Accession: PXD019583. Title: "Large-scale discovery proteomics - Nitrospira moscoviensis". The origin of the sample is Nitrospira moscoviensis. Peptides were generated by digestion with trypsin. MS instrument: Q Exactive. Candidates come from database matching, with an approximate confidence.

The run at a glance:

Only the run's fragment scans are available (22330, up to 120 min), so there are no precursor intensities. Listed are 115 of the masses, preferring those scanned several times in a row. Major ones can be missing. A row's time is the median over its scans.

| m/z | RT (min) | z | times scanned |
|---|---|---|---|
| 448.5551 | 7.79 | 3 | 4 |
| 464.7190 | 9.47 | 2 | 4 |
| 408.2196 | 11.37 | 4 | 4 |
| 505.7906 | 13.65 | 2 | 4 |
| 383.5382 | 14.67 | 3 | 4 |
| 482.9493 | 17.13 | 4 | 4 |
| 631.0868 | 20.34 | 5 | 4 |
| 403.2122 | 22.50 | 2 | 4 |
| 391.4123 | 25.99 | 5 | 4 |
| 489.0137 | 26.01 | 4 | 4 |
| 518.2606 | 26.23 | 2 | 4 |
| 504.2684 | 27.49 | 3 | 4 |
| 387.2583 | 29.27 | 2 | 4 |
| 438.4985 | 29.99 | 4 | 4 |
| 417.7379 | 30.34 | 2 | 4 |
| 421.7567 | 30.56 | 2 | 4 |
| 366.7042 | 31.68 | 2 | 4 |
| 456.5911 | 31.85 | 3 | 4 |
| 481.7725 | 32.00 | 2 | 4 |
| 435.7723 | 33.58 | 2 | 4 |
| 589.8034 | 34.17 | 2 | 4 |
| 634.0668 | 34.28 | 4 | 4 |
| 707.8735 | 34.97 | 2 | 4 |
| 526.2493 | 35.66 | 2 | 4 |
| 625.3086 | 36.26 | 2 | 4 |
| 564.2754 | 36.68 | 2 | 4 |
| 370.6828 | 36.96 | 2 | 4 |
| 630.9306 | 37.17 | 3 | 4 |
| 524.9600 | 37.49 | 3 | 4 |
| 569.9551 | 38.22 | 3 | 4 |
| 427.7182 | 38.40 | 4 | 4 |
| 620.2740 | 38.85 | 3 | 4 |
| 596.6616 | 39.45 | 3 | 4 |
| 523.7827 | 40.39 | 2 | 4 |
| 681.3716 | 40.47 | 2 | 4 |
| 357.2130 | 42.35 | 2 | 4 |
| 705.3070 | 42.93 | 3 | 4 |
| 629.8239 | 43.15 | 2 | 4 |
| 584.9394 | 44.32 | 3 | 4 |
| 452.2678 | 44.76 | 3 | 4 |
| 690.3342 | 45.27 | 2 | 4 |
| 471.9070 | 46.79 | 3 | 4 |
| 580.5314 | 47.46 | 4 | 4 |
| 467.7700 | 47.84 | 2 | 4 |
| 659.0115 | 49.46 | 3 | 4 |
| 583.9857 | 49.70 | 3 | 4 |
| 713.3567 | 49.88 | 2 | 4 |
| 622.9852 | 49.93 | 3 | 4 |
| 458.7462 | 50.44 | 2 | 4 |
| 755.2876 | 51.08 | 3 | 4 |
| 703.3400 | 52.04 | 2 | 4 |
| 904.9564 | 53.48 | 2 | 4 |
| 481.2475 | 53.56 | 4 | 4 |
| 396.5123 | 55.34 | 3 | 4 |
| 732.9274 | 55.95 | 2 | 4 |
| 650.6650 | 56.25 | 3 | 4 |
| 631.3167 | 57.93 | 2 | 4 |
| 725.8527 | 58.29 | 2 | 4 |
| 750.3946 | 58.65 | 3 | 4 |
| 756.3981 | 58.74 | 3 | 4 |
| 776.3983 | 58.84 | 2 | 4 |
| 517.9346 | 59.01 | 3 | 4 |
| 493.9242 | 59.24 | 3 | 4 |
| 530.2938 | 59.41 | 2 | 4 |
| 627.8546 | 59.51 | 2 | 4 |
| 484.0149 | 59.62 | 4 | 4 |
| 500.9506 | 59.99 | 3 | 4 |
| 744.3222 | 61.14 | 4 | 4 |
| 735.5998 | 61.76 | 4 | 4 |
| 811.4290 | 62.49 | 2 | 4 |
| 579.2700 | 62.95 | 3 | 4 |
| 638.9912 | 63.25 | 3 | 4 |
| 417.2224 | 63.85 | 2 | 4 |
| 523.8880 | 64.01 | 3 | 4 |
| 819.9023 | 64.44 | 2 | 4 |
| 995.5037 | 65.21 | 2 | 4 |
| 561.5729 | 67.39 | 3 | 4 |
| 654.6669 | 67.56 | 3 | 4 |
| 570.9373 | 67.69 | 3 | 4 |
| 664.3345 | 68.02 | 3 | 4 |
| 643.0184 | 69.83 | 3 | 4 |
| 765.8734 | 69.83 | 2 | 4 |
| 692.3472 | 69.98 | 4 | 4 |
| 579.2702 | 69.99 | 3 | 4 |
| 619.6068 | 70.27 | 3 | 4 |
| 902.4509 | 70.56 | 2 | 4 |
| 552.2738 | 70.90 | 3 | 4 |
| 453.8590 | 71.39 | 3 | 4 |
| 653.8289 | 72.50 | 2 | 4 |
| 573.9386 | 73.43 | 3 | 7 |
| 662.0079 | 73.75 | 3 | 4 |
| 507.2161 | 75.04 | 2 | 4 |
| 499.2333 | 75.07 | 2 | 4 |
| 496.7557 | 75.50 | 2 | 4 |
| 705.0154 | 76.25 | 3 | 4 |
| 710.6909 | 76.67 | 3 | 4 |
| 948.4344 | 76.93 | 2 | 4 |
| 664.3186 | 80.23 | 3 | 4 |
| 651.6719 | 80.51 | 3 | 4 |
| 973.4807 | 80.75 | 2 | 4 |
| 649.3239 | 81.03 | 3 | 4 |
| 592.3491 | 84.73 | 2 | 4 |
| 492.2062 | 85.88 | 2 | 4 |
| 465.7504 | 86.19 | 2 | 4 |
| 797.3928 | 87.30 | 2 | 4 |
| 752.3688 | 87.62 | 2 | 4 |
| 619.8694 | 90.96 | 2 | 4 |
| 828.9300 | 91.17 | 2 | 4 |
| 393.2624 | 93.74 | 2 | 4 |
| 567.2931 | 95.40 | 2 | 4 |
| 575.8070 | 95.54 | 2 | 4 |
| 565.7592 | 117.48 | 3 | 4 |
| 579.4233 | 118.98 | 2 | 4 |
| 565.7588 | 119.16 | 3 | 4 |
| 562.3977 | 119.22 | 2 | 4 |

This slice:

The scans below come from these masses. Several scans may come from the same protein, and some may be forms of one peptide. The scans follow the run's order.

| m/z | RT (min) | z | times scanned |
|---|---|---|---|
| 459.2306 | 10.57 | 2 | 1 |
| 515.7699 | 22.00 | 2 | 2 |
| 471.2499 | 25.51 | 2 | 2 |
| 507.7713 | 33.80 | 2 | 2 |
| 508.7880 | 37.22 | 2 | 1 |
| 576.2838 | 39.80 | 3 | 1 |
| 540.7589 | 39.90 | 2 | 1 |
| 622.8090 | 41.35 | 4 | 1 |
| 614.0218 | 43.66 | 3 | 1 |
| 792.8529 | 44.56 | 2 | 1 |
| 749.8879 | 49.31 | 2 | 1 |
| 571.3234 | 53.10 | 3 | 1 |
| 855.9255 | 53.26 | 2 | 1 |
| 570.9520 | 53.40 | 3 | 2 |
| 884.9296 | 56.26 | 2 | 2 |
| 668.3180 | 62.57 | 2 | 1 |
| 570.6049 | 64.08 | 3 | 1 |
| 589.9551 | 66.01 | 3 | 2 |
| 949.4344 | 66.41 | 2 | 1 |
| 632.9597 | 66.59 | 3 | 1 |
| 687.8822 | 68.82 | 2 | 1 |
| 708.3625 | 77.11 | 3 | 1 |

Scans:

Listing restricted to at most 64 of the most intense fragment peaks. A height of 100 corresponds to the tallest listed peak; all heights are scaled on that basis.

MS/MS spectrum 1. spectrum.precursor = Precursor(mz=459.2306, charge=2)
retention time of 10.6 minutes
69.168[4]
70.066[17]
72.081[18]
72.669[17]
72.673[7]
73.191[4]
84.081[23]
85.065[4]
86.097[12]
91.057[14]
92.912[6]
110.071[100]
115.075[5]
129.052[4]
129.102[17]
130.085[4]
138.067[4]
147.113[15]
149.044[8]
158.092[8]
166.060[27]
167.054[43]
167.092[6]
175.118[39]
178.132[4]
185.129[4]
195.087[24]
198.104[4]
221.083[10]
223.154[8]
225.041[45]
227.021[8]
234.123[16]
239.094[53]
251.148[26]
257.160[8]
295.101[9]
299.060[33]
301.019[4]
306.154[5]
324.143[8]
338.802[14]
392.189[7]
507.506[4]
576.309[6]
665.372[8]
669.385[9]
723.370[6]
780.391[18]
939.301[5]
Fragment annotation:
- 72.081: imm. V
- 110.071: imm. H
- 158.092: y1-NH3
- 167.092: a2
- 175.118: y1
- 195.087: b2
- 306.154: b6-H2O²⁺
- 324.143: b3-H2O
- 576.309: y6
- 723.370: y7
- 780.391: y8
Candidate sequences:
#1 HGFTVSGGR: 99%
Source protein: Putative Acetyltransferase, GNAT family (NITMOv2_2034, A0A0K2GBX2)

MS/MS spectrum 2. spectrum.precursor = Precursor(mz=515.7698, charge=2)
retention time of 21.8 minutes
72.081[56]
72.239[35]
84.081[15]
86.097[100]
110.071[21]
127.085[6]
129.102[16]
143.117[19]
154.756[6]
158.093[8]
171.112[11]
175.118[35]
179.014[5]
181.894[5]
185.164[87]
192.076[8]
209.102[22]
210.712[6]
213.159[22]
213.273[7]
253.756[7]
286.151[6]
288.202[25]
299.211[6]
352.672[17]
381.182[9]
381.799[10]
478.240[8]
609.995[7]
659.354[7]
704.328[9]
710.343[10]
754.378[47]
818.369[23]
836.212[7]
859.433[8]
Fragment annotation:
- 72.081: imm. V
- 86.097: imm. L/I
- 158.093: y1-NH3
- 175.118: y1
- 185.164: a2
- 213.159: b2
- 352.672: y6²⁺
- 381.182: y7²⁺
- 478.240: y4
- 704.328: y6
- 754.378: y8-CH4SO
- 818.369: y8
Candidate sequences:
#1 LVGGPEGM(+15.99)VR: 98%
Source protein: Glutathionylspermidine synthase pre-ATP-grasp-like domain-containing protein (NITMOv2_4077, A0A0K2GHR0)

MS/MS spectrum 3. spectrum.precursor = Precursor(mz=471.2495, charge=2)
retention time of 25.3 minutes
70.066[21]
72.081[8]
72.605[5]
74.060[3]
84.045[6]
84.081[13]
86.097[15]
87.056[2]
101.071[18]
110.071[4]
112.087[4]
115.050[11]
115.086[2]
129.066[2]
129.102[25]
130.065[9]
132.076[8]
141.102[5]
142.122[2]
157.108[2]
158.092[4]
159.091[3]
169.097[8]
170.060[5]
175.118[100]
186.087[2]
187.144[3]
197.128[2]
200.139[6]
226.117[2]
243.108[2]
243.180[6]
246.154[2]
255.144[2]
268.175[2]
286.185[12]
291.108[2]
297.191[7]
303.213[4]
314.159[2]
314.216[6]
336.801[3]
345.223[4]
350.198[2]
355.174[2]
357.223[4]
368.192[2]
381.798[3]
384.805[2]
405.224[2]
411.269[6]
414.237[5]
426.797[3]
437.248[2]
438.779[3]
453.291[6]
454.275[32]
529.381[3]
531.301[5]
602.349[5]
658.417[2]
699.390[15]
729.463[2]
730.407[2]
Fragment annotation:
- 70.066: imm. P
- 72.081: imm. V
- 84.045: imm. Q-NH3
- 87.056: a2
- 101.071: imm. Q
- 112.087: imm. R-NH3
- 115.050: b2
- 141.102: int(PA-CO)
- 157.108: y1-H2O
- 158.092: y1-NH3
- 159.091: imm. W
- 169.097: int(PA)
- 175.118: y1
- 186.087: int(GQ)
- 226.117: int(QP)
- 243.108: b3
- 246.154: y2
- 345.223: y3
- 350.198: y6²⁺
- 355.174: int(PAW)
- 531.301: y4
- 699.390: y6
Candidate sequences:
#1 GGQPAWVAR: 99%
Source protein: Glutathionylspermidine synthase pre-ATP-grasp-like domain-containing protein (NITMOv2_4077, A0A0K2GHR0)

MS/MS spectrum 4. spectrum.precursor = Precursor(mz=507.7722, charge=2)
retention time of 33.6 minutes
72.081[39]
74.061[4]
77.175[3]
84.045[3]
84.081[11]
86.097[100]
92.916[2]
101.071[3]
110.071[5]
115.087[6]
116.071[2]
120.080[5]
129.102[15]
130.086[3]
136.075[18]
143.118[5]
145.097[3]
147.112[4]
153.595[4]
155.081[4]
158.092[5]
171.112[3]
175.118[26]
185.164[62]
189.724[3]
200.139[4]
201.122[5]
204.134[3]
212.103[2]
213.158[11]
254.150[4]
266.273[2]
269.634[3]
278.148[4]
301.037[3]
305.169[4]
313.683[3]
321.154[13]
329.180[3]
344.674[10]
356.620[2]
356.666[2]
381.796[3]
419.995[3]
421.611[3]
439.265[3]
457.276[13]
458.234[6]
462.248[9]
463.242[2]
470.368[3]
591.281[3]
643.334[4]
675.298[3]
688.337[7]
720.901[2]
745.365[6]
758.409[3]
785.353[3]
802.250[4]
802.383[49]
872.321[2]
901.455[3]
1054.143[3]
Relative to scan 2, the neutral mass is about 16.00 Da lighter. The peaks in common include scan 2's b2 and y1. Moved by the same mass, divided by the ion's charge: that scan's y4 to 462.248, y6 to 688.337, y6²⁺ to 344.674, y8 to 802.383.
Fragment annotation:
- 72.081: imm. V
- 84.045: imm. E-H2O
- 86.097: imm. L/I
- 155.081: int(GP)
- 158.092: y1-NH3
- 175.118: y1
- 185.164: a2
- 212.103: int(GGP)
- 213.158: b2
- 344.674: y6²⁺
- 462.248: y4
- 591.281: y5
- 688.337: y6
- 745.365: y7
- 785.353: y8-NH3
- 802.383: y8
- 901.455: y9
Candidate sequences:
#1 LVGGPEGMVR: 99%
Source protein: Glutathionylspermidine synthase pre-ATP-grasp-like domain-containing protein (NITMOv2_4077, A0A0K2GHR0)

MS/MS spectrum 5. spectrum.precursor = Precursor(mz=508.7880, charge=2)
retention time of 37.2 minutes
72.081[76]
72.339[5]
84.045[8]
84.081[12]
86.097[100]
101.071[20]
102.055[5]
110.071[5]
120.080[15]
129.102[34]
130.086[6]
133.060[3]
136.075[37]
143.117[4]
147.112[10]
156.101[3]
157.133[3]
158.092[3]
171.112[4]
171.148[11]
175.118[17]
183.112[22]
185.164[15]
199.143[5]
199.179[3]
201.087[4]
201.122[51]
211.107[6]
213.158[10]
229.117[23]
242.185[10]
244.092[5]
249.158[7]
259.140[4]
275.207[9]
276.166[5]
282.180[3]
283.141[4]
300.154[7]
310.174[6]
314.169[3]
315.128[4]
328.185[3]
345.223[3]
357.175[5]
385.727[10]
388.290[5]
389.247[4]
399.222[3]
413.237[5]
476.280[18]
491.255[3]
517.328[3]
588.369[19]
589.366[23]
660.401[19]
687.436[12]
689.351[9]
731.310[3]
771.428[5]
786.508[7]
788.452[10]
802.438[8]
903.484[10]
Fragment annotation:
- 84.045: imm. Q-NH3
- 86.097: imm. L/I
- 101.071: imm. Q
- 158.092: y1-NH3
- 175.118: y1
- 201.122: a2
- 211.107: b2-H2O
- 229.117: b2
- 244.092: int(DQ)
- 259.140: y2-NH3
- 276.166: y2
- 315.128: int(DQA)
- 357.175: b3
- 385.727: y7-H2O²⁺
- 389.247: y3
- 476.280: y4
- 589.366: y5
- 660.401: y6
- 771.428: y7-NH3
- 788.452: y7
- 903.484: y8
Candidate sequences:
#1 IDQALSLTR: 99%
Source protein: Uncharacterized protein (NITMOv2_3773, A0A0K2GH35)

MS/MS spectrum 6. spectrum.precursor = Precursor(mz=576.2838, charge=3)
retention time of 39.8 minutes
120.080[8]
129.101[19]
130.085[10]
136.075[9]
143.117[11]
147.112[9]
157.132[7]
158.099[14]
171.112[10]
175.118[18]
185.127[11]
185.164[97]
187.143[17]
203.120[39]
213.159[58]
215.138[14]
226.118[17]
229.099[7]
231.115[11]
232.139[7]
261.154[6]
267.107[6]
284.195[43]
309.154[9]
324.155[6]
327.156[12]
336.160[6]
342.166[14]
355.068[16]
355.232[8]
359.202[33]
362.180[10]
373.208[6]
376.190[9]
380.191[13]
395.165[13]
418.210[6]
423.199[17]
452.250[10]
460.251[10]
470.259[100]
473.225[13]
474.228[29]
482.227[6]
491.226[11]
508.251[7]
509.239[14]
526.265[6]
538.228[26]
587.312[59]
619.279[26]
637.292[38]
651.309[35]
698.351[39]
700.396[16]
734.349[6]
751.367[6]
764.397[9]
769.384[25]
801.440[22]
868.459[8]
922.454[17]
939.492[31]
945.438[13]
Fragment annotation:
- 175.118: y1
- 215.138: a2
- 359.202: y3-CH4SO
- 362.180: b3-H2O
- 380.191: b3
- 395.165: int(HEQ)
- 423.199: y3
- 473.225: b8-H2O²⁺
- 474.228: y4-CH4SO
- 482.227: b8²⁺
- 491.226: b4-H2O
- 508.251: int(IHEQ)
- 509.239: b4
- 538.228: y4
- 587.312: y5-CH4SO
- 619.279: b5-H2O
- 637.292: b5
- 651.309: y5
- 700.396: y6-CH4SO
- 734.349: b6
- 764.397: y6
- 801.440: y7-CH4SO
- 945.438: b8-H2O
Candidate sequences:
#1 EIHEQPQTILDTM(+15.99)R: 99%
Source protein: Glutamine--fructose-6-phosphate aminotransferase [isomerizing] (glmS, A0A0K2GGT3)
Probable co-eluting peptide: VIAVAPMPPEK (2+), giving y1 147.112, b2 213.159, b3 284.195, y3 373.208, y4 470.259, y6 698.351, y7 769.384, y8 868.459, y9 939.492

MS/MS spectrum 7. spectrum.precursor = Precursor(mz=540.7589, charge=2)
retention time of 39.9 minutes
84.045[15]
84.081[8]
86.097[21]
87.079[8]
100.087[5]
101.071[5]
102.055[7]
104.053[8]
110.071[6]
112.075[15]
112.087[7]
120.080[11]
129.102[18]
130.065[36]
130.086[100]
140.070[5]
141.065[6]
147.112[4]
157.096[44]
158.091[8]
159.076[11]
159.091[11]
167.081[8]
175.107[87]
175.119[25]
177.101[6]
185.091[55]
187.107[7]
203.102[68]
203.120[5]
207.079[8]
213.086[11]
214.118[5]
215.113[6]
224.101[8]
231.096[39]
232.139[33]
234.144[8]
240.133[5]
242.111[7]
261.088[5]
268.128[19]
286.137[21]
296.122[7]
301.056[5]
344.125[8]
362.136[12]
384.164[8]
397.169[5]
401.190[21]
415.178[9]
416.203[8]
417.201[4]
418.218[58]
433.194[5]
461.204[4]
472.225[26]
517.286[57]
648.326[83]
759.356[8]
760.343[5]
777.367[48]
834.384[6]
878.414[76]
Fragment annotation:
- 84.045: imm. E-H2O
- 102.055: imm. E
- 104.053: imm. M
- 112.087: imm. R-NH3
- 158.091: y1-NH3
- 159.091: imm. W
- 175.107: a2
- 175.119: y1
- 185.091: b2-H2O
- 203.102: b2
- 213.086: int(TE-H2O)
- 215.113: y2-NH3
- 231.096: int(TE)
- 232.139: y2
- 261.088: int(EM)
- 286.137: b3-H2O
- 344.125: int(TEM-H2O)
- 362.136: int(TEM)
- 401.190: y3-NH3
- 415.178: b4-H2O
- 418.218: y3
- 433.194: b4
- 461.204: int(TEMV)
- 517.286: y4
- 648.326: y5
- 759.356: y6-H2O
- 760.343: y6-NH3
- 777.367: y6
- 878.414: y7
Candidate sequences:
#1 TTTEMVWGR: 99%
Source protein: Uncharacterized protein (NITMOv2_0737, A0A0K2G889)

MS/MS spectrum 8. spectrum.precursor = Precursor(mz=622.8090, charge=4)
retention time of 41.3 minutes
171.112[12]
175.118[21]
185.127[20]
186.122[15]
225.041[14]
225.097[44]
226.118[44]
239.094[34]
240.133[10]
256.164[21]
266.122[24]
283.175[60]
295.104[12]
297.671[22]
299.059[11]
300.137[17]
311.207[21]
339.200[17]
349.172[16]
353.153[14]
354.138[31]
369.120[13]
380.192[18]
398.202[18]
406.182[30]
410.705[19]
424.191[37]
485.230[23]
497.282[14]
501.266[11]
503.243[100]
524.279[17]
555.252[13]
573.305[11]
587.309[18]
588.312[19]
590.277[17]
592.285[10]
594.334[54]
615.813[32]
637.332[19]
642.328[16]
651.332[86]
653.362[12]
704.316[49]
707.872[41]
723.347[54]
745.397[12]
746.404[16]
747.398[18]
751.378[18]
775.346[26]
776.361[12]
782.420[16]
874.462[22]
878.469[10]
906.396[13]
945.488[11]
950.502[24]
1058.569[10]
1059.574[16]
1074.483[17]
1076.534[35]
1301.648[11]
Fragment annotation:
- 185.127: int(LA)
- 186.122: int(KG)
- 225.097: int(HS)
- 226.118: int(APG)
- 240.133: int(APA)
- 266.122: b3
- 283.175: int(PGK)
- 300.137: int(PAM)
- 339.200: int(LAPG)
- 349.172: y3
- 353.153: b4
- 380.192: b9-H2O²⁺
- 398.202: int(PGKD)
- 406.182: b5-H2O
- 424.191: b5
- 485.230: y5-H2O
- 503.243: y5
- 587.309: b13²⁺
- 590.277: y6
- 592.285: b7
- 615.813: b14²⁺
- 642.328: b15-H2O²⁺
- 651.332: b15²⁺
- 704.316: y8
- 707.872: b16²⁺
- 747.398: b17-H2O²⁺
- 775.346: y9
- 906.396: y10
- 1074.483: y12
- 1076.534: b12
- 1301.648: b15
Candidate sequences:
#1 AGHSAPAKGDLAPGAIPAMAGGSPGKDS: 99%
Source protein: Uncharacterized protein (NITMOv2_0737, A0A0K2G889)

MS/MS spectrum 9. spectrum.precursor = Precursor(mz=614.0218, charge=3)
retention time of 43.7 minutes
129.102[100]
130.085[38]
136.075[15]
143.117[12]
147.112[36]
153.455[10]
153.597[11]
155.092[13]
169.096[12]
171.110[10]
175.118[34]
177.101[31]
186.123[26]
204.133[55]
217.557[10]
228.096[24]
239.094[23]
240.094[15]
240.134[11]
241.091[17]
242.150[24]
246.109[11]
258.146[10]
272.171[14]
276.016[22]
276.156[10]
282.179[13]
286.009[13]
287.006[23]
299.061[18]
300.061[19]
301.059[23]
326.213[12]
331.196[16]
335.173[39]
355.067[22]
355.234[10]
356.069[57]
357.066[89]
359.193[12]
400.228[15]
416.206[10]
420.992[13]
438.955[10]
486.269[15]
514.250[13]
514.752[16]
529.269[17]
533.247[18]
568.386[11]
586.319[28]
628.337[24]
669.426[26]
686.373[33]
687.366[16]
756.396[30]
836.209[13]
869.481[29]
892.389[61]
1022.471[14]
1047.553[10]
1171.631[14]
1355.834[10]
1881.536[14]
Fragment annotation:
- 129.102: y1-H2O
- 130.085: y1-NH3
- 136.075: imm. Y
- 147.112: y1
- 169.096: b2-NH3
- 186.123: b2
- 258.146: y2-H2O
- 276.156: y2
- 282.179: b3-NH3
- 326.213: b7-H2O²⁺
- 335.173: y6-NH3²⁺
- 486.269: int(PPYK)
- 568.386: b6
- 586.319: y10²⁺
- 628.337: y11-NH3²⁺
- 669.426: b7
- 686.373: y6
- 1171.631: y10
Candidate sequences:
#1 KGLVAVTPPYKPALEEK: 90%
Source protein: Glutathionylspermidine synthase pre-ATP-grasp-like domain-containing protein (NITMOv2_4077, A0A0K2GHR0)

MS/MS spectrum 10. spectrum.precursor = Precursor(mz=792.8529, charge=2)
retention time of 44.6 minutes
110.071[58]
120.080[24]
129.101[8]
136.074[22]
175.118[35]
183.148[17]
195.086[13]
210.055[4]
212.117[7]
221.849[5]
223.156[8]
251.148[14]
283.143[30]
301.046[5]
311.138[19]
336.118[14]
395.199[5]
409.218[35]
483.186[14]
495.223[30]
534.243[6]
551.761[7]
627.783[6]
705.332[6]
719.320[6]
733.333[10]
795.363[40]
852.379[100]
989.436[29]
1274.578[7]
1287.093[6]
Fragment annotation:
- 110.071: imm. H
- 120.080: imm. F
- 136.074: imm. Y
- 175.118: y1
- 195.086: int(HG)
- 223.156: int(LH-CO)
- 251.148: int(LH)
- 283.143: a2
- 311.138: b2
- 336.118: int(YGD)
- 409.218: y3
- 483.186: b4
- 495.223: y9²⁺
- 551.761: y10²⁺
- 705.332: a6
- 719.320: y13²⁺
- 733.333: b6
- 795.363: y7
- 852.379: y8
- 989.436: y9
- 1274.578: y12
Candidate sequences:
#1 FYGDLHGPSSDAYR: 99%
Source protein: Glutathionylspermidine synthase pre-ATP-grasp-like domain-containing protein (NITMOv2_4077, A0A0K2GHR0)

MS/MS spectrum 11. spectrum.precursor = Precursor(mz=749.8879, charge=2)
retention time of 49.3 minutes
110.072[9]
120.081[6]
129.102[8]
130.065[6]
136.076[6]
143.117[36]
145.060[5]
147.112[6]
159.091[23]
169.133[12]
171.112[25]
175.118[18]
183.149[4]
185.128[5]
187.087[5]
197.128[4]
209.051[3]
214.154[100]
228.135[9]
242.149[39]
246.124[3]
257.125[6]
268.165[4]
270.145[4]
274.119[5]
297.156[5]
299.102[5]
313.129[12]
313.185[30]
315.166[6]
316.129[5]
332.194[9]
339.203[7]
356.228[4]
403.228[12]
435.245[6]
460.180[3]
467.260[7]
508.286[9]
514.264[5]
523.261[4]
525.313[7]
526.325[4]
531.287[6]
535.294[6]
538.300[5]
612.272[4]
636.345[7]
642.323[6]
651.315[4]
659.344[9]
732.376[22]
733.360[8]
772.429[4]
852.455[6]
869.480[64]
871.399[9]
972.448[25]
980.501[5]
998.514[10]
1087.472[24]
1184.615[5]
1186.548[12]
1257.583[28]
Fragment annotation:
- 129.102: y1-H2O
- 143.117: a2
- 147.112: y1
- 159.091: imm. W
- 171.112: b2
- 228.135: b3
- 257.125: int(QAG)
- 297.156: b4-H2O
- 315.166: b4
- 332.194: y3
- 339.203: int(PLQ)
- 403.228: y4
- 435.245: y8²⁺
- 460.180: int(GSWE)
- 467.260: int(PLQQ)
- 514.264: y5-NH3
- 531.287: y5
- 538.300: int(PLQQA)
- 612.272: b6-H2O
- 642.323: y6-NH3
- 659.344: y6
- 772.429: y7
- 852.455: y8-NH3
- 869.480: y8
- 998.514: y9
Candidate sequences:
#1 AVGSWEPLQQAGQK: 90%
Source protein: Glutathionylspermidine synthase pre-ATP-grasp-like domain-containing protein (NITMOv2_4077, A0A0K2GHR0)

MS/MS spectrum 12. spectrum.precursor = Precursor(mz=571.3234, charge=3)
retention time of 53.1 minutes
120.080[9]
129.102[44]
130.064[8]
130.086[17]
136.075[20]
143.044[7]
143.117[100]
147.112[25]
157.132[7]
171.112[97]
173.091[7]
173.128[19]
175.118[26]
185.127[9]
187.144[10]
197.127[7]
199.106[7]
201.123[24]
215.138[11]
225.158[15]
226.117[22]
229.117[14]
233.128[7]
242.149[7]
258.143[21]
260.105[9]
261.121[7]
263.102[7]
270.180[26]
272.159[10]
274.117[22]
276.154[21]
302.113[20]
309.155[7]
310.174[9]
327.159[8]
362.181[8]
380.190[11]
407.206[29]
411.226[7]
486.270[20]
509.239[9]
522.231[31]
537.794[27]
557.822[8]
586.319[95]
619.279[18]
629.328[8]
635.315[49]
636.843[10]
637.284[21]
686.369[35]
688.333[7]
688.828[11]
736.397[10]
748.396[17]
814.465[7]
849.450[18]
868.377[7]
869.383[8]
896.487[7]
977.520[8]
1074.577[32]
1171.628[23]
Relative to scan 9, this peptide measures about 128.10 Da lighter. Shared peaks include scan 9's y1, y2, y6, y10 and y10²⁺.
Fragment annotation:
- 129.102: y1-H2O
- 130.086: y1-NH3
- 136.075: imm. Y
- 143.117: a2
- 147.112: y1
- 157.132: int(AL-CO)
- 171.112: b2
- 173.128: int(VT-CO)
- 185.127: int(AL)
- 199.106: int(TP)
- 201.123: int(VT)
- 233.128: int(PY-CO)
- 258.143: y2-H2O
- 261.121: int(PY)
- 270.180: b3
- 272.159: int(AVT)
- 276.154: y2
- 486.270: int(PPYK)
- 537.794: y9²⁺
- 586.319: y10²⁺
- 636.843: y11²⁺
- 686.369: y6
- 814.465: y7
- 977.520: y8
- 1074.577: y9
- 1171.628: y10
Candidate sequences:
#1 GLVAVTPPYKPALEEK: 99%
Source protein: Glutathionylspermidine synthase pre-ATP-grasp-like domain-containing protein (NITMOv2_4077, A0A0K2GHR0)
Probable co-eluting peptide: EIHEQPQTILDTMR (3+), giving y1 175.118, b3 380.190, y3 407.206, y4 522.231, y5 635.315, y6 748.396, y7 849.450

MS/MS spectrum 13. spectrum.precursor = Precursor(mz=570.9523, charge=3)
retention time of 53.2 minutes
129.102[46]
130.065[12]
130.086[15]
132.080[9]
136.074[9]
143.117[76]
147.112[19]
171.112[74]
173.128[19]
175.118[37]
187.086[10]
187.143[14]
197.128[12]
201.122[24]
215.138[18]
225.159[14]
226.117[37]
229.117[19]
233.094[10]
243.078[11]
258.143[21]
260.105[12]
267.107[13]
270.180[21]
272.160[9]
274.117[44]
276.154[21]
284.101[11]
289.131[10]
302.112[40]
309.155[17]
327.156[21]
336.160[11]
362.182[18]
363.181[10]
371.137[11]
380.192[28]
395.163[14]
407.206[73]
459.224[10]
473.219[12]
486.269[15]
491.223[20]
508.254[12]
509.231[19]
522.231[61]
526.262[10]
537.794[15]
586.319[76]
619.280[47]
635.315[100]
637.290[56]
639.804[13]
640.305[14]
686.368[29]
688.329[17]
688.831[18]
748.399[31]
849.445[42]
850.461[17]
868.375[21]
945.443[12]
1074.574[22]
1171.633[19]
Against scan 6, this peptide measures about 15.99 Da lighter. Recurring here: scan 6's b3, b4, b5 and y1. Moved by the same mass: that scan's y3 to 407.206, y4 to 522.231, y5 to 635.315, y6 to 748.399.
Fragment annotation:
- 175.118: y1
- 201.122: int(LD-CO)
- 215.138: a2
- 226.117: int(QP)
- 229.117: int(LD)
- 233.094: int(TM)
- 267.107: int(HE)
- 289.131: y2-NH3
- 309.155: y5-H2O²⁺
- 362.182: b3-H2O
- 380.192: b3
- 395.163: int(HEQ)
- 407.206: y3
- 473.219: b8-H2O²⁺
- 491.223: b4-H2O
- 509.231: b4
- 522.231: y4
- 619.280: b5-H2O
- 635.315: y5
- 637.290: b5
- 748.399: y6
- 849.445: y7
- 945.443: b8-H2O
Candidate sequences:
#1 EIHEQPQTILDTMR: 99%
Source protein: Glutamine--fructose-6-phosphate aminotransferase [isomerizing] (glmS, A0A0K2GGT3)
Probable co-eluting peptide: GLVAVTPPYKPALEEK (3+), giving y1 147.112, b2 171.112, b3 270.180, y2 276.154, y6 686.368, y9 1074.574, y10 1171.633

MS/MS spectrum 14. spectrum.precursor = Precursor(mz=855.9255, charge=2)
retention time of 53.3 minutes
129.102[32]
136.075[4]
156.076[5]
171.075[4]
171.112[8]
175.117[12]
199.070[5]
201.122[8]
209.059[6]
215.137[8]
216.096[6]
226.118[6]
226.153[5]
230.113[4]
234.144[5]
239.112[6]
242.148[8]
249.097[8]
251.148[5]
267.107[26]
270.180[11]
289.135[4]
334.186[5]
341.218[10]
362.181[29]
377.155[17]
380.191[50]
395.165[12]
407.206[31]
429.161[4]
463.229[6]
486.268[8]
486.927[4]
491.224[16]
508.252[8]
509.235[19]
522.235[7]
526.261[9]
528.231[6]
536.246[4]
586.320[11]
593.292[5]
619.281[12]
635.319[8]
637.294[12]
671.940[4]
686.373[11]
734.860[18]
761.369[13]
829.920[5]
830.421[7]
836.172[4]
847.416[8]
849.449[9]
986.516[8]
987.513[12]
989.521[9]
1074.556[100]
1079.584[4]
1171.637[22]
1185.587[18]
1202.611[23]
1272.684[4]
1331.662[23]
The same neutral mass as scan 13, at another charge and at about the same time. The peaks in common include that scan's b3, b4, b5, y1, y3, y4, y5 and y7.
Fragment annotation:
- 175.117: y1
- 215.137: a2
- 226.118: int(QP)
- 230.113: int(QT)
- 239.112: int(HE-CO)
- 249.097: int(HE-H2O)
- 251.148: int(IH)
- 267.107: int(HE)
- 289.135: y2-NH3
- 362.181: b3-H2O
- 377.155: int(HEQ-H2O)
- 380.191: b3
- 395.165: int(HEQ)
- 407.206: y3
- 491.224: b4-H2O
- 508.252: int(IHEQ)
- 509.235: b4
- 522.235: y4
- 593.292: y10-NH3²⁺
- 619.281: b5-H2O
- 635.319: y5
- 637.294: b5
- 734.860: y12²⁺
- 847.416: precursor-NH3²⁺
- 849.449: y7
- 1074.556: y9
- 1185.587: y10-NH3
- 1202.611: y10
- 1331.662: y11
Candidate sequences:
#1 EIHEQPQTILDTMR: 99%
Source protein: Glutamine--fructose-6-phosphate aminotransferase [isomerizing] (glmS, A0A0K2GGT3)

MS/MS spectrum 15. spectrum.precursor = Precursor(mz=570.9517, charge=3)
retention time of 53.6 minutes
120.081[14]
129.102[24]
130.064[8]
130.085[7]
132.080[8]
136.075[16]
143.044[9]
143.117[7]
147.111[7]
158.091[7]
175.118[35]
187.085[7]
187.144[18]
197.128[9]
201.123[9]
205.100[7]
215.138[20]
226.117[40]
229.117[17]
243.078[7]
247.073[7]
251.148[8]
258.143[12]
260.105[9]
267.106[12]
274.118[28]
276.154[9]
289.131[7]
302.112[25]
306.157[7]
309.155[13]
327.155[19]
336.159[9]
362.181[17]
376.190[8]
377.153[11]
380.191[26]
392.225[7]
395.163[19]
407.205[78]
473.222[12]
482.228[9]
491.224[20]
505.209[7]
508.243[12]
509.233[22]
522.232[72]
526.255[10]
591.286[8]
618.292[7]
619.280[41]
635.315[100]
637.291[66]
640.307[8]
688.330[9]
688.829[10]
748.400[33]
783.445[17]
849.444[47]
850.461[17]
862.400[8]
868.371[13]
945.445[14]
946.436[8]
The same precursor as scan 13 and at about the same time. The peaks in common include that scan's b4, b5, y1, y3, y4, y5, y6 and y7.
Fragment annotation:
- 158.091: y1-NH3
- 175.118: y1
- 201.123: int(LD-CO)
- 215.138: a2
- 226.117: int(QP)
- 229.117: int(LD)
- 251.148: int(IH)
- 267.106: int(HE)
- 289.131: y2-NH3
- 306.157: y2
- 309.155: y5-H2O²⁺
- 362.181: b3-H2O
- 377.153: int(HEQ-H2O)
- 380.191: b3
- 395.163: int(HEQ)
- 407.205: y3
- 473.222: b8-H2O²⁺
- 482.228: b8²⁺
- 491.224: b4-H2O
- 505.209: y4-NH3
- 509.233: b4
- 522.232: y4
- 618.292: y5-NH3
- 619.280: b5-H2O
- 635.315: y5
- 637.291: b5
- 748.400: y6
- 849.444: y7
- 862.400: b7
- 945.445: b8-H2O
Candidate sequences:
#1 EIHEQPQTILDTMR: 99%
Source protein: Glutamine--fructose-6-phosphate aminotransferase [isomerizing] (glmS, A0A0K2GGT3)

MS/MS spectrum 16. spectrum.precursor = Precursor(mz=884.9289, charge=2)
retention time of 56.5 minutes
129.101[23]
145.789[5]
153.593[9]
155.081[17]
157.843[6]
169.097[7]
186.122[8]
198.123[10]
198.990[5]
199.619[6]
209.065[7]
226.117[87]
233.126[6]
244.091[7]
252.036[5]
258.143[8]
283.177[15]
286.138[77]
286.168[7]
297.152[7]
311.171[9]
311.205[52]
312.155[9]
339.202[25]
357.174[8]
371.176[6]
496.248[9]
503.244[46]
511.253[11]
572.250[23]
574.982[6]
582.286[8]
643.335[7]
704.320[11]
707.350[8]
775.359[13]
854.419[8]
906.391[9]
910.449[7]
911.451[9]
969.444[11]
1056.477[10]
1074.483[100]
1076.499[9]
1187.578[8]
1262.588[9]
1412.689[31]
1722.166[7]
Relative to scan 8, this peptide measures about 719.36 Da lighter. Shared peaks include that scan's y5, y8, y9, y10 and y12. Shifted by that mass: that scan's b12 to 357.174 (b4 here), b15 to 582.286 (b7 here).
Fragment annotation:
- 155.081: int(PG)
- 169.097: int(AP)
- 186.122: int(GK)
- 226.117: int(APG)
- 258.143: a3
- 283.177: int(PGK)
- 286.138: b3
- 297.152: int(APGA)
- 339.202: int(LAPG)
- 357.174: b4
- 371.176: int(PAMA)
- 503.244: y5
- 511.253: b6
- 582.286: b7
- 704.320: y8
- 775.359: y9
- 906.391: y10
- 1056.477: y12-H2O
- 1074.483: y12
- 1187.578: y13
- 1412.689: y16
Candidate sequences:
#1 GDLAPGAIPAMAGGSPGKDS: 90%
Source protein: Uncharacterized protein (NITMOv2_0737, A0A0K2G889)

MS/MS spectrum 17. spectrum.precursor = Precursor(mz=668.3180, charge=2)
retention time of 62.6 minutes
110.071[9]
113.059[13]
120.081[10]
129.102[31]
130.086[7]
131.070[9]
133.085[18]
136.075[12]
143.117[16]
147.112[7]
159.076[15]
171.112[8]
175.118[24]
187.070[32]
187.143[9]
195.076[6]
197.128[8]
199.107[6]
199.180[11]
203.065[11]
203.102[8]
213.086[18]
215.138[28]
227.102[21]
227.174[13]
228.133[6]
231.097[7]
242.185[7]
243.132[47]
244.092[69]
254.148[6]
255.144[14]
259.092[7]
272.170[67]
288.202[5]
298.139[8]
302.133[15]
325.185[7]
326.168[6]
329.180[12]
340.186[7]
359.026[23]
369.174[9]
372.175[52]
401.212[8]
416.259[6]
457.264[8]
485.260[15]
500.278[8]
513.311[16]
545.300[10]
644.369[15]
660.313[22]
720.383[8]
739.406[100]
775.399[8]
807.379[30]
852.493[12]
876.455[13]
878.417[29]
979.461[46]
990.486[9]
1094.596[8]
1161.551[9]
Fragment annotation:
- 120.081: imm. F
- 159.076: a2
- 175.118: y1
- 187.070: b2
- 244.092: b3
- 255.144: y2-NH3
- 272.170: y2
- 326.168: int(VEP)
- 401.212: y3
- 500.278: y4
- 660.313: y5
- 807.379: y6
- 878.417: y7
- 979.461: y8
Candidate sequences:
#1 DAGLTAFC(+57.02)VEPR: 99%
Source protein: Glutathionylspermidine synthase pre-ATP-grasp-like domain-containing protein (NITMOv2_4077, A0A0K2GHR0)
Probable co-eluting peptide: IEELIPEAAVPR (2+), giving b2 243.132, b3 372.175, b4 485.260, y5 513.311, y7 739.406, y8 852.493

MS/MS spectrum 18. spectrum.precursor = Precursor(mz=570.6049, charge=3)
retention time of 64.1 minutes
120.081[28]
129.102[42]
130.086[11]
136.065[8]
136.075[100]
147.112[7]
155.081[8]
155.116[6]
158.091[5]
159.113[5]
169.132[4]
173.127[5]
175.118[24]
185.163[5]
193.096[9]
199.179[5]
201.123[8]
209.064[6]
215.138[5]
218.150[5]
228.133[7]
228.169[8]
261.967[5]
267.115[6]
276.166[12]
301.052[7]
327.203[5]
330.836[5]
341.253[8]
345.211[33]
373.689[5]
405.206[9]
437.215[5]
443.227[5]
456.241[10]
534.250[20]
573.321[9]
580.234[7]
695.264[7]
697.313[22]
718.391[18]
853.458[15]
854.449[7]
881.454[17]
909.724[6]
Fragment annotation:
- 136.075: imm. Y
- 158.091: y1-NH3
- 175.118: y1
- 276.166: y2
- 405.206: y3
- 534.250: y4
- 697.313: y5
- 718.391: b6
- 853.458: a7
- 881.454: b7
Candidate sequences:
#1 IRDYLGYMYEETR via the M+1 peak: 99%
Source protein: Uncharacterized protein (NITMOv2_3773, A0A0K2GH35)

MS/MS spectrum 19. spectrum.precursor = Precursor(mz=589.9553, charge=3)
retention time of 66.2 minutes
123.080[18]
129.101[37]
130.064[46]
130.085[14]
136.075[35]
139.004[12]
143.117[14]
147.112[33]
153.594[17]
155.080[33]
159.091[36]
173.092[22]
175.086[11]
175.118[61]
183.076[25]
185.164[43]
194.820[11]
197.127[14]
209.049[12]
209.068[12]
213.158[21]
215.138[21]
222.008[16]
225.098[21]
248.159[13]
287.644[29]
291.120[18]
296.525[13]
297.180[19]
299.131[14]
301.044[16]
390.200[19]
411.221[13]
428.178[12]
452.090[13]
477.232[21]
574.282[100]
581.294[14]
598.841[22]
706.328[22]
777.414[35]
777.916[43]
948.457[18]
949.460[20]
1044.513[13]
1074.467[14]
Fragment annotation:
- 129.101: y1-H2O
- 130.085: y1-NH3
- 147.112: y1
- 159.091: imm. W
- 173.092: a2
- 183.076: b2-H2O
- 287.644: y5²⁺
- 299.131: int(PSN)
- 390.200: y3
- 428.178: int(PSNE)
- 477.232: y4
- 574.282: y5
- 706.328: b6-H2O
- 948.457: b8-H2O
- 949.460: b8-H2O isotope
- 1044.513: y9
Candidate sequences:
#1 EAWLHSLELDPSNEK: 90%
Source protein: Uncharacterized protein (NITMOv2_3773, A0A0K2GH35)

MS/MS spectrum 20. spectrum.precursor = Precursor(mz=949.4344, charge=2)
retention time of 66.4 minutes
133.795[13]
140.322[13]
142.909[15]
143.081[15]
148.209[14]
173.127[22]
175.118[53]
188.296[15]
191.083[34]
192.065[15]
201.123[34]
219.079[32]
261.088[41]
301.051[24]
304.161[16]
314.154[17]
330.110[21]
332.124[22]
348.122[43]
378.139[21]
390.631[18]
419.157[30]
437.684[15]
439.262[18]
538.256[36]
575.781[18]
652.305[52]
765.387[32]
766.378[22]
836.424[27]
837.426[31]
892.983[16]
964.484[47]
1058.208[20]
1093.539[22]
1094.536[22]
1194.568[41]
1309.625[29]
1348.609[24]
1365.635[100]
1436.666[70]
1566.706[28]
Fragment annotation:
- 173.127: a2
- 175.118: y1
- 191.083: int(SM-CO)
- 201.123: b2
- 219.079: int(SM)
- 261.088: int(ME)
- 304.161: y2
- 314.154: b3-H2O
- 330.110: int(SME-H2O)
- 332.124: int(MEA)
- 348.122: int(SME)
- 419.157: int(SMEA)
- 538.256: y4
- 652.305: y5
- 765.387: y6
- 836.424: y7
- 837.426: y7 isotope
- 964.484: y8
- 1093.539: y9
- 1094.536: y9 isotope
- 1194.568: y10
- 1348.609: y12-NH3
- 1365.635: y12
- 1436.666: y13
Candidate sequences:
#1 ISMEAGNTEQALNSFER via the M+1 peak: 99%
Source protein: Uncharacterized protein (NITMOv2_3773, A0A0K2GH35)

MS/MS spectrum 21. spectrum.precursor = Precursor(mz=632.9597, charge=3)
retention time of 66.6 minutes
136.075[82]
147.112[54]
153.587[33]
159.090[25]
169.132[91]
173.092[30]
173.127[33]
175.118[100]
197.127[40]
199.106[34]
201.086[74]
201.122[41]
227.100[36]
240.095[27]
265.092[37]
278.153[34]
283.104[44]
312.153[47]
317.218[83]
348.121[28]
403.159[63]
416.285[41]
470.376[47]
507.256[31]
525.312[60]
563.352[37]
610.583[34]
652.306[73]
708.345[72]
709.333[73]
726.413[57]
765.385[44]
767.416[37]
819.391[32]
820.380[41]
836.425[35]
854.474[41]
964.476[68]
Fragment annotation:
- 173.127: a2
- 175.118: y1
- 201.122: b2
- 348.121: int(SME)
- 652.306: y5
- 765.385: y6
- 819.391: y7-NH3
- 836.425: y7
- 964.476: y8
Candidate sequences:
#1 ISMEAGNTEQALNSFER: 90%
Source protein: Uncharacterized protein (NITMOv2_3773, A0A0K2GH35)

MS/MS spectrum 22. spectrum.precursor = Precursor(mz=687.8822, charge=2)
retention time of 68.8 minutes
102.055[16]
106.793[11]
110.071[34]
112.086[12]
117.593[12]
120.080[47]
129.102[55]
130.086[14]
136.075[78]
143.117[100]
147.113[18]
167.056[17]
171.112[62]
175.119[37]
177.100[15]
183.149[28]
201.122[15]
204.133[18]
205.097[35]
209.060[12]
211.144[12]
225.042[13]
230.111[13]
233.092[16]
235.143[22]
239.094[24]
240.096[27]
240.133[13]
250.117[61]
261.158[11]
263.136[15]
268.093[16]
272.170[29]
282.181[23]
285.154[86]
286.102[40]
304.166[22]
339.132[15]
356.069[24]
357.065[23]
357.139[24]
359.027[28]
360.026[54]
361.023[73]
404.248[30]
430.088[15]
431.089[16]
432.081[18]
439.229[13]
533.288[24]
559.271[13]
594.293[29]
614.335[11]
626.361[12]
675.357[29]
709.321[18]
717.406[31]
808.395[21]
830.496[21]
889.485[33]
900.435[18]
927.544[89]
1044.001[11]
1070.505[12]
Fragment annotation:
- 102.055: imm. E
- 129.102: y1-H2O
- 130.086: y1-NH3
- 136.075: imm. Y
- 143.117: a2
- 147.113: y1
- 171.112: b2
- 282.181: int(PIA)
- 285.154: b3
- 404.248: y4
- 533.288: y5
- 717.406: y7
- 830.496: y8
- 927.544: y9
Candidate sequences:
#1 GINYPIALEGSLK: 99%
Source protein: Glutamine--fructose-6-phosphate aminotransferase [isomerizing] (glmS, A0A0K2GGT3)

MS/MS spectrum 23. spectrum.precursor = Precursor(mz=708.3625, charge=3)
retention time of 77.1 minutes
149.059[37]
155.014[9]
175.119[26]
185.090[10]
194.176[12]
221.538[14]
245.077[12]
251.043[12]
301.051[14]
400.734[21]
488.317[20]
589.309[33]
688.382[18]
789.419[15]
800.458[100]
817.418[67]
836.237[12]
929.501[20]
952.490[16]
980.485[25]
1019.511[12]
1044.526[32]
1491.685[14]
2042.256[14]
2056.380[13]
Fragment annotation:
- 175.119: y1
- 185.090: int(PS)
- 245.077: int(DE)
- 400.734: y7²⁺
- 488.317: y4
- 589.309: b5
- 688.382: b6
- 789.419: a7
- 800.458: y7
- 817.418: b7
- 929.501: y8
- 952.490: a8
- 980.485: b8
- 1044.526: y9
Candidate sequences:
#1 GRLFDVEYVDEPSQSLIR: 99%
Source protein: Glutathionylspermidine synthase pre-ATP-grasp-like domain-containing protein (NITMOv2_4077, A0A0K2GHR0)

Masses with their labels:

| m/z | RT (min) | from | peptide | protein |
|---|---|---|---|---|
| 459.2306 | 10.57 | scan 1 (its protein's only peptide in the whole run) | HGFTVSGGR | Putative Acetyltransferase, GNAT family (A0A0K2GBX2) (rests on one peptide) |
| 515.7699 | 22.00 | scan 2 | LVGGPEGM(+15.99)VR | Glutathionylspermidine synthase pre-ATP-grasp-like domain-containing protein (A0A0K2GHR0) |
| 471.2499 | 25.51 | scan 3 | GGQPAWVAR | Glutathionylspermidine synthase pre-ATP-grasp-like domain-containing protein (A0A0K2GHR0) |
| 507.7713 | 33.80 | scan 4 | LVGGPEGMVR | Glutathionylspermidine synthase pre-ATP-grasp-like domain-containing protein (A0A0K2GHR0) |
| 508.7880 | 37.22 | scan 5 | IDQALSLTR | Uncharacterized protein (A0A0K2GH35) |
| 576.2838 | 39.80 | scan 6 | EIHEQPQTILDTM(+15.99)R | glmS |
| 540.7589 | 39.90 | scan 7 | TTTEMVWGR | Uncharacterized protein (A0A0K2G889) |
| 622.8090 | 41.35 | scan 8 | AGHSAPAKGDLAPGAIPAMAGGSPGKDS | Uncharacterized protein (A0A0K2G889) |
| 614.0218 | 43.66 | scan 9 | KGLVAVTPPYKPALEEK | Glutathionylspermidine synthase pre-ATP-grasp-like domain-containing protein (A0A0K2GHR0) |
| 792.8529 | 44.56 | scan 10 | FYGDLHGPSSDAYR | Glutathionylspermidine synthase pre-ATP-grasp-like domain-containing protein (A0A0K2GHR0) |
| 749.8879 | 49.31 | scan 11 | AVGSWEPLQQAGQK | Glutathionylspermidine synthase pre-ATP-grasp-like domain-containing protein (A0A0K2GHR0) |
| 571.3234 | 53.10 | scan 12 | GLVAVTPPYKPALEEK | Glutathionylspermidine synthase pre-ATP-grasp-like domain-containing protein (A0A0K2GHR0) |
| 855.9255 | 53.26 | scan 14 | EIHEQPQTILDTMR | glmS |
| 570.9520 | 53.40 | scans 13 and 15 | EIHEQPQTILDTMR | glmS |
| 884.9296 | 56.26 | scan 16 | GDLAPGAIPAMAGGSPGKDS | Uncharacterized protein (A0A0K2G889) |
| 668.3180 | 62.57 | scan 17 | DAGLTAFC(+57.02)VEPR | Glutathionylspermidine synthase pre-ATP-grasp-like domain-containing protein (A0A0K2GHR0) |
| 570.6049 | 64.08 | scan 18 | IRDYLGYMYEETR via the M+1 peak | Uncharacterized protein (A0A0K2GH35) |
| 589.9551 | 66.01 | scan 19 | EAWLHSLELDPSNEK | Uncharacterized protein (A0A0K2GH35) |
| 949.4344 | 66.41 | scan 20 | ISMEAGNTEQALNSFER via the M+1 peak | Uncharacterized protein (A0A0K2GH35) |
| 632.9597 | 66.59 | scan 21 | ISMEAGNTEQALNSFER | Uncharacterized protein (A0A0K2GH35) |
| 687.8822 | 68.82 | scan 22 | GINYPIALEGSLK | glmS |
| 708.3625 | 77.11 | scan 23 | GRLFDVEYVDEPSQSLIR | Glutathionylspermidine synthase pre-ATP-grasp-like domain-containing protein (A0A0K2GHR0) |

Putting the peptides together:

- Scans 2, 3, 4, 9, 10, 11, 12, 17 and 23: 8 peptides of Glutathionylspermidine synthase pre-ATP-grasp-like domain-containing protein (NITMOv2_4077, A0A0K2GHR0). These scans cover residues 92-100, 159-182, 223-234, 281-297, 354-367 and 423-440 of its 491 residues.
- Scans 5, 18, 19, 20 and 21: 4 peptides of Uncharacterized protein (NITMOv2_3773, A0A0K2GH35). These scans cover residues 187-203, 317-329, 468-476 and 541-555 of its 592 residues.
- Scans 6, 13, 14, 15 and 22: 2 peptides of Glutamine--fructose-6-phosphate aminotransferase [isomerizing] (glmS, A0A0K2GGT3). These scans cover residues 255-268 and 474-486 of its 609 residues.
- Scans 7, 8 and 16: 3 peptides of Uncharacterized protein (NITMOv2_0737, A0A0K2G889). These scans cover residues 491-499 and 584-611 of its 611 residues.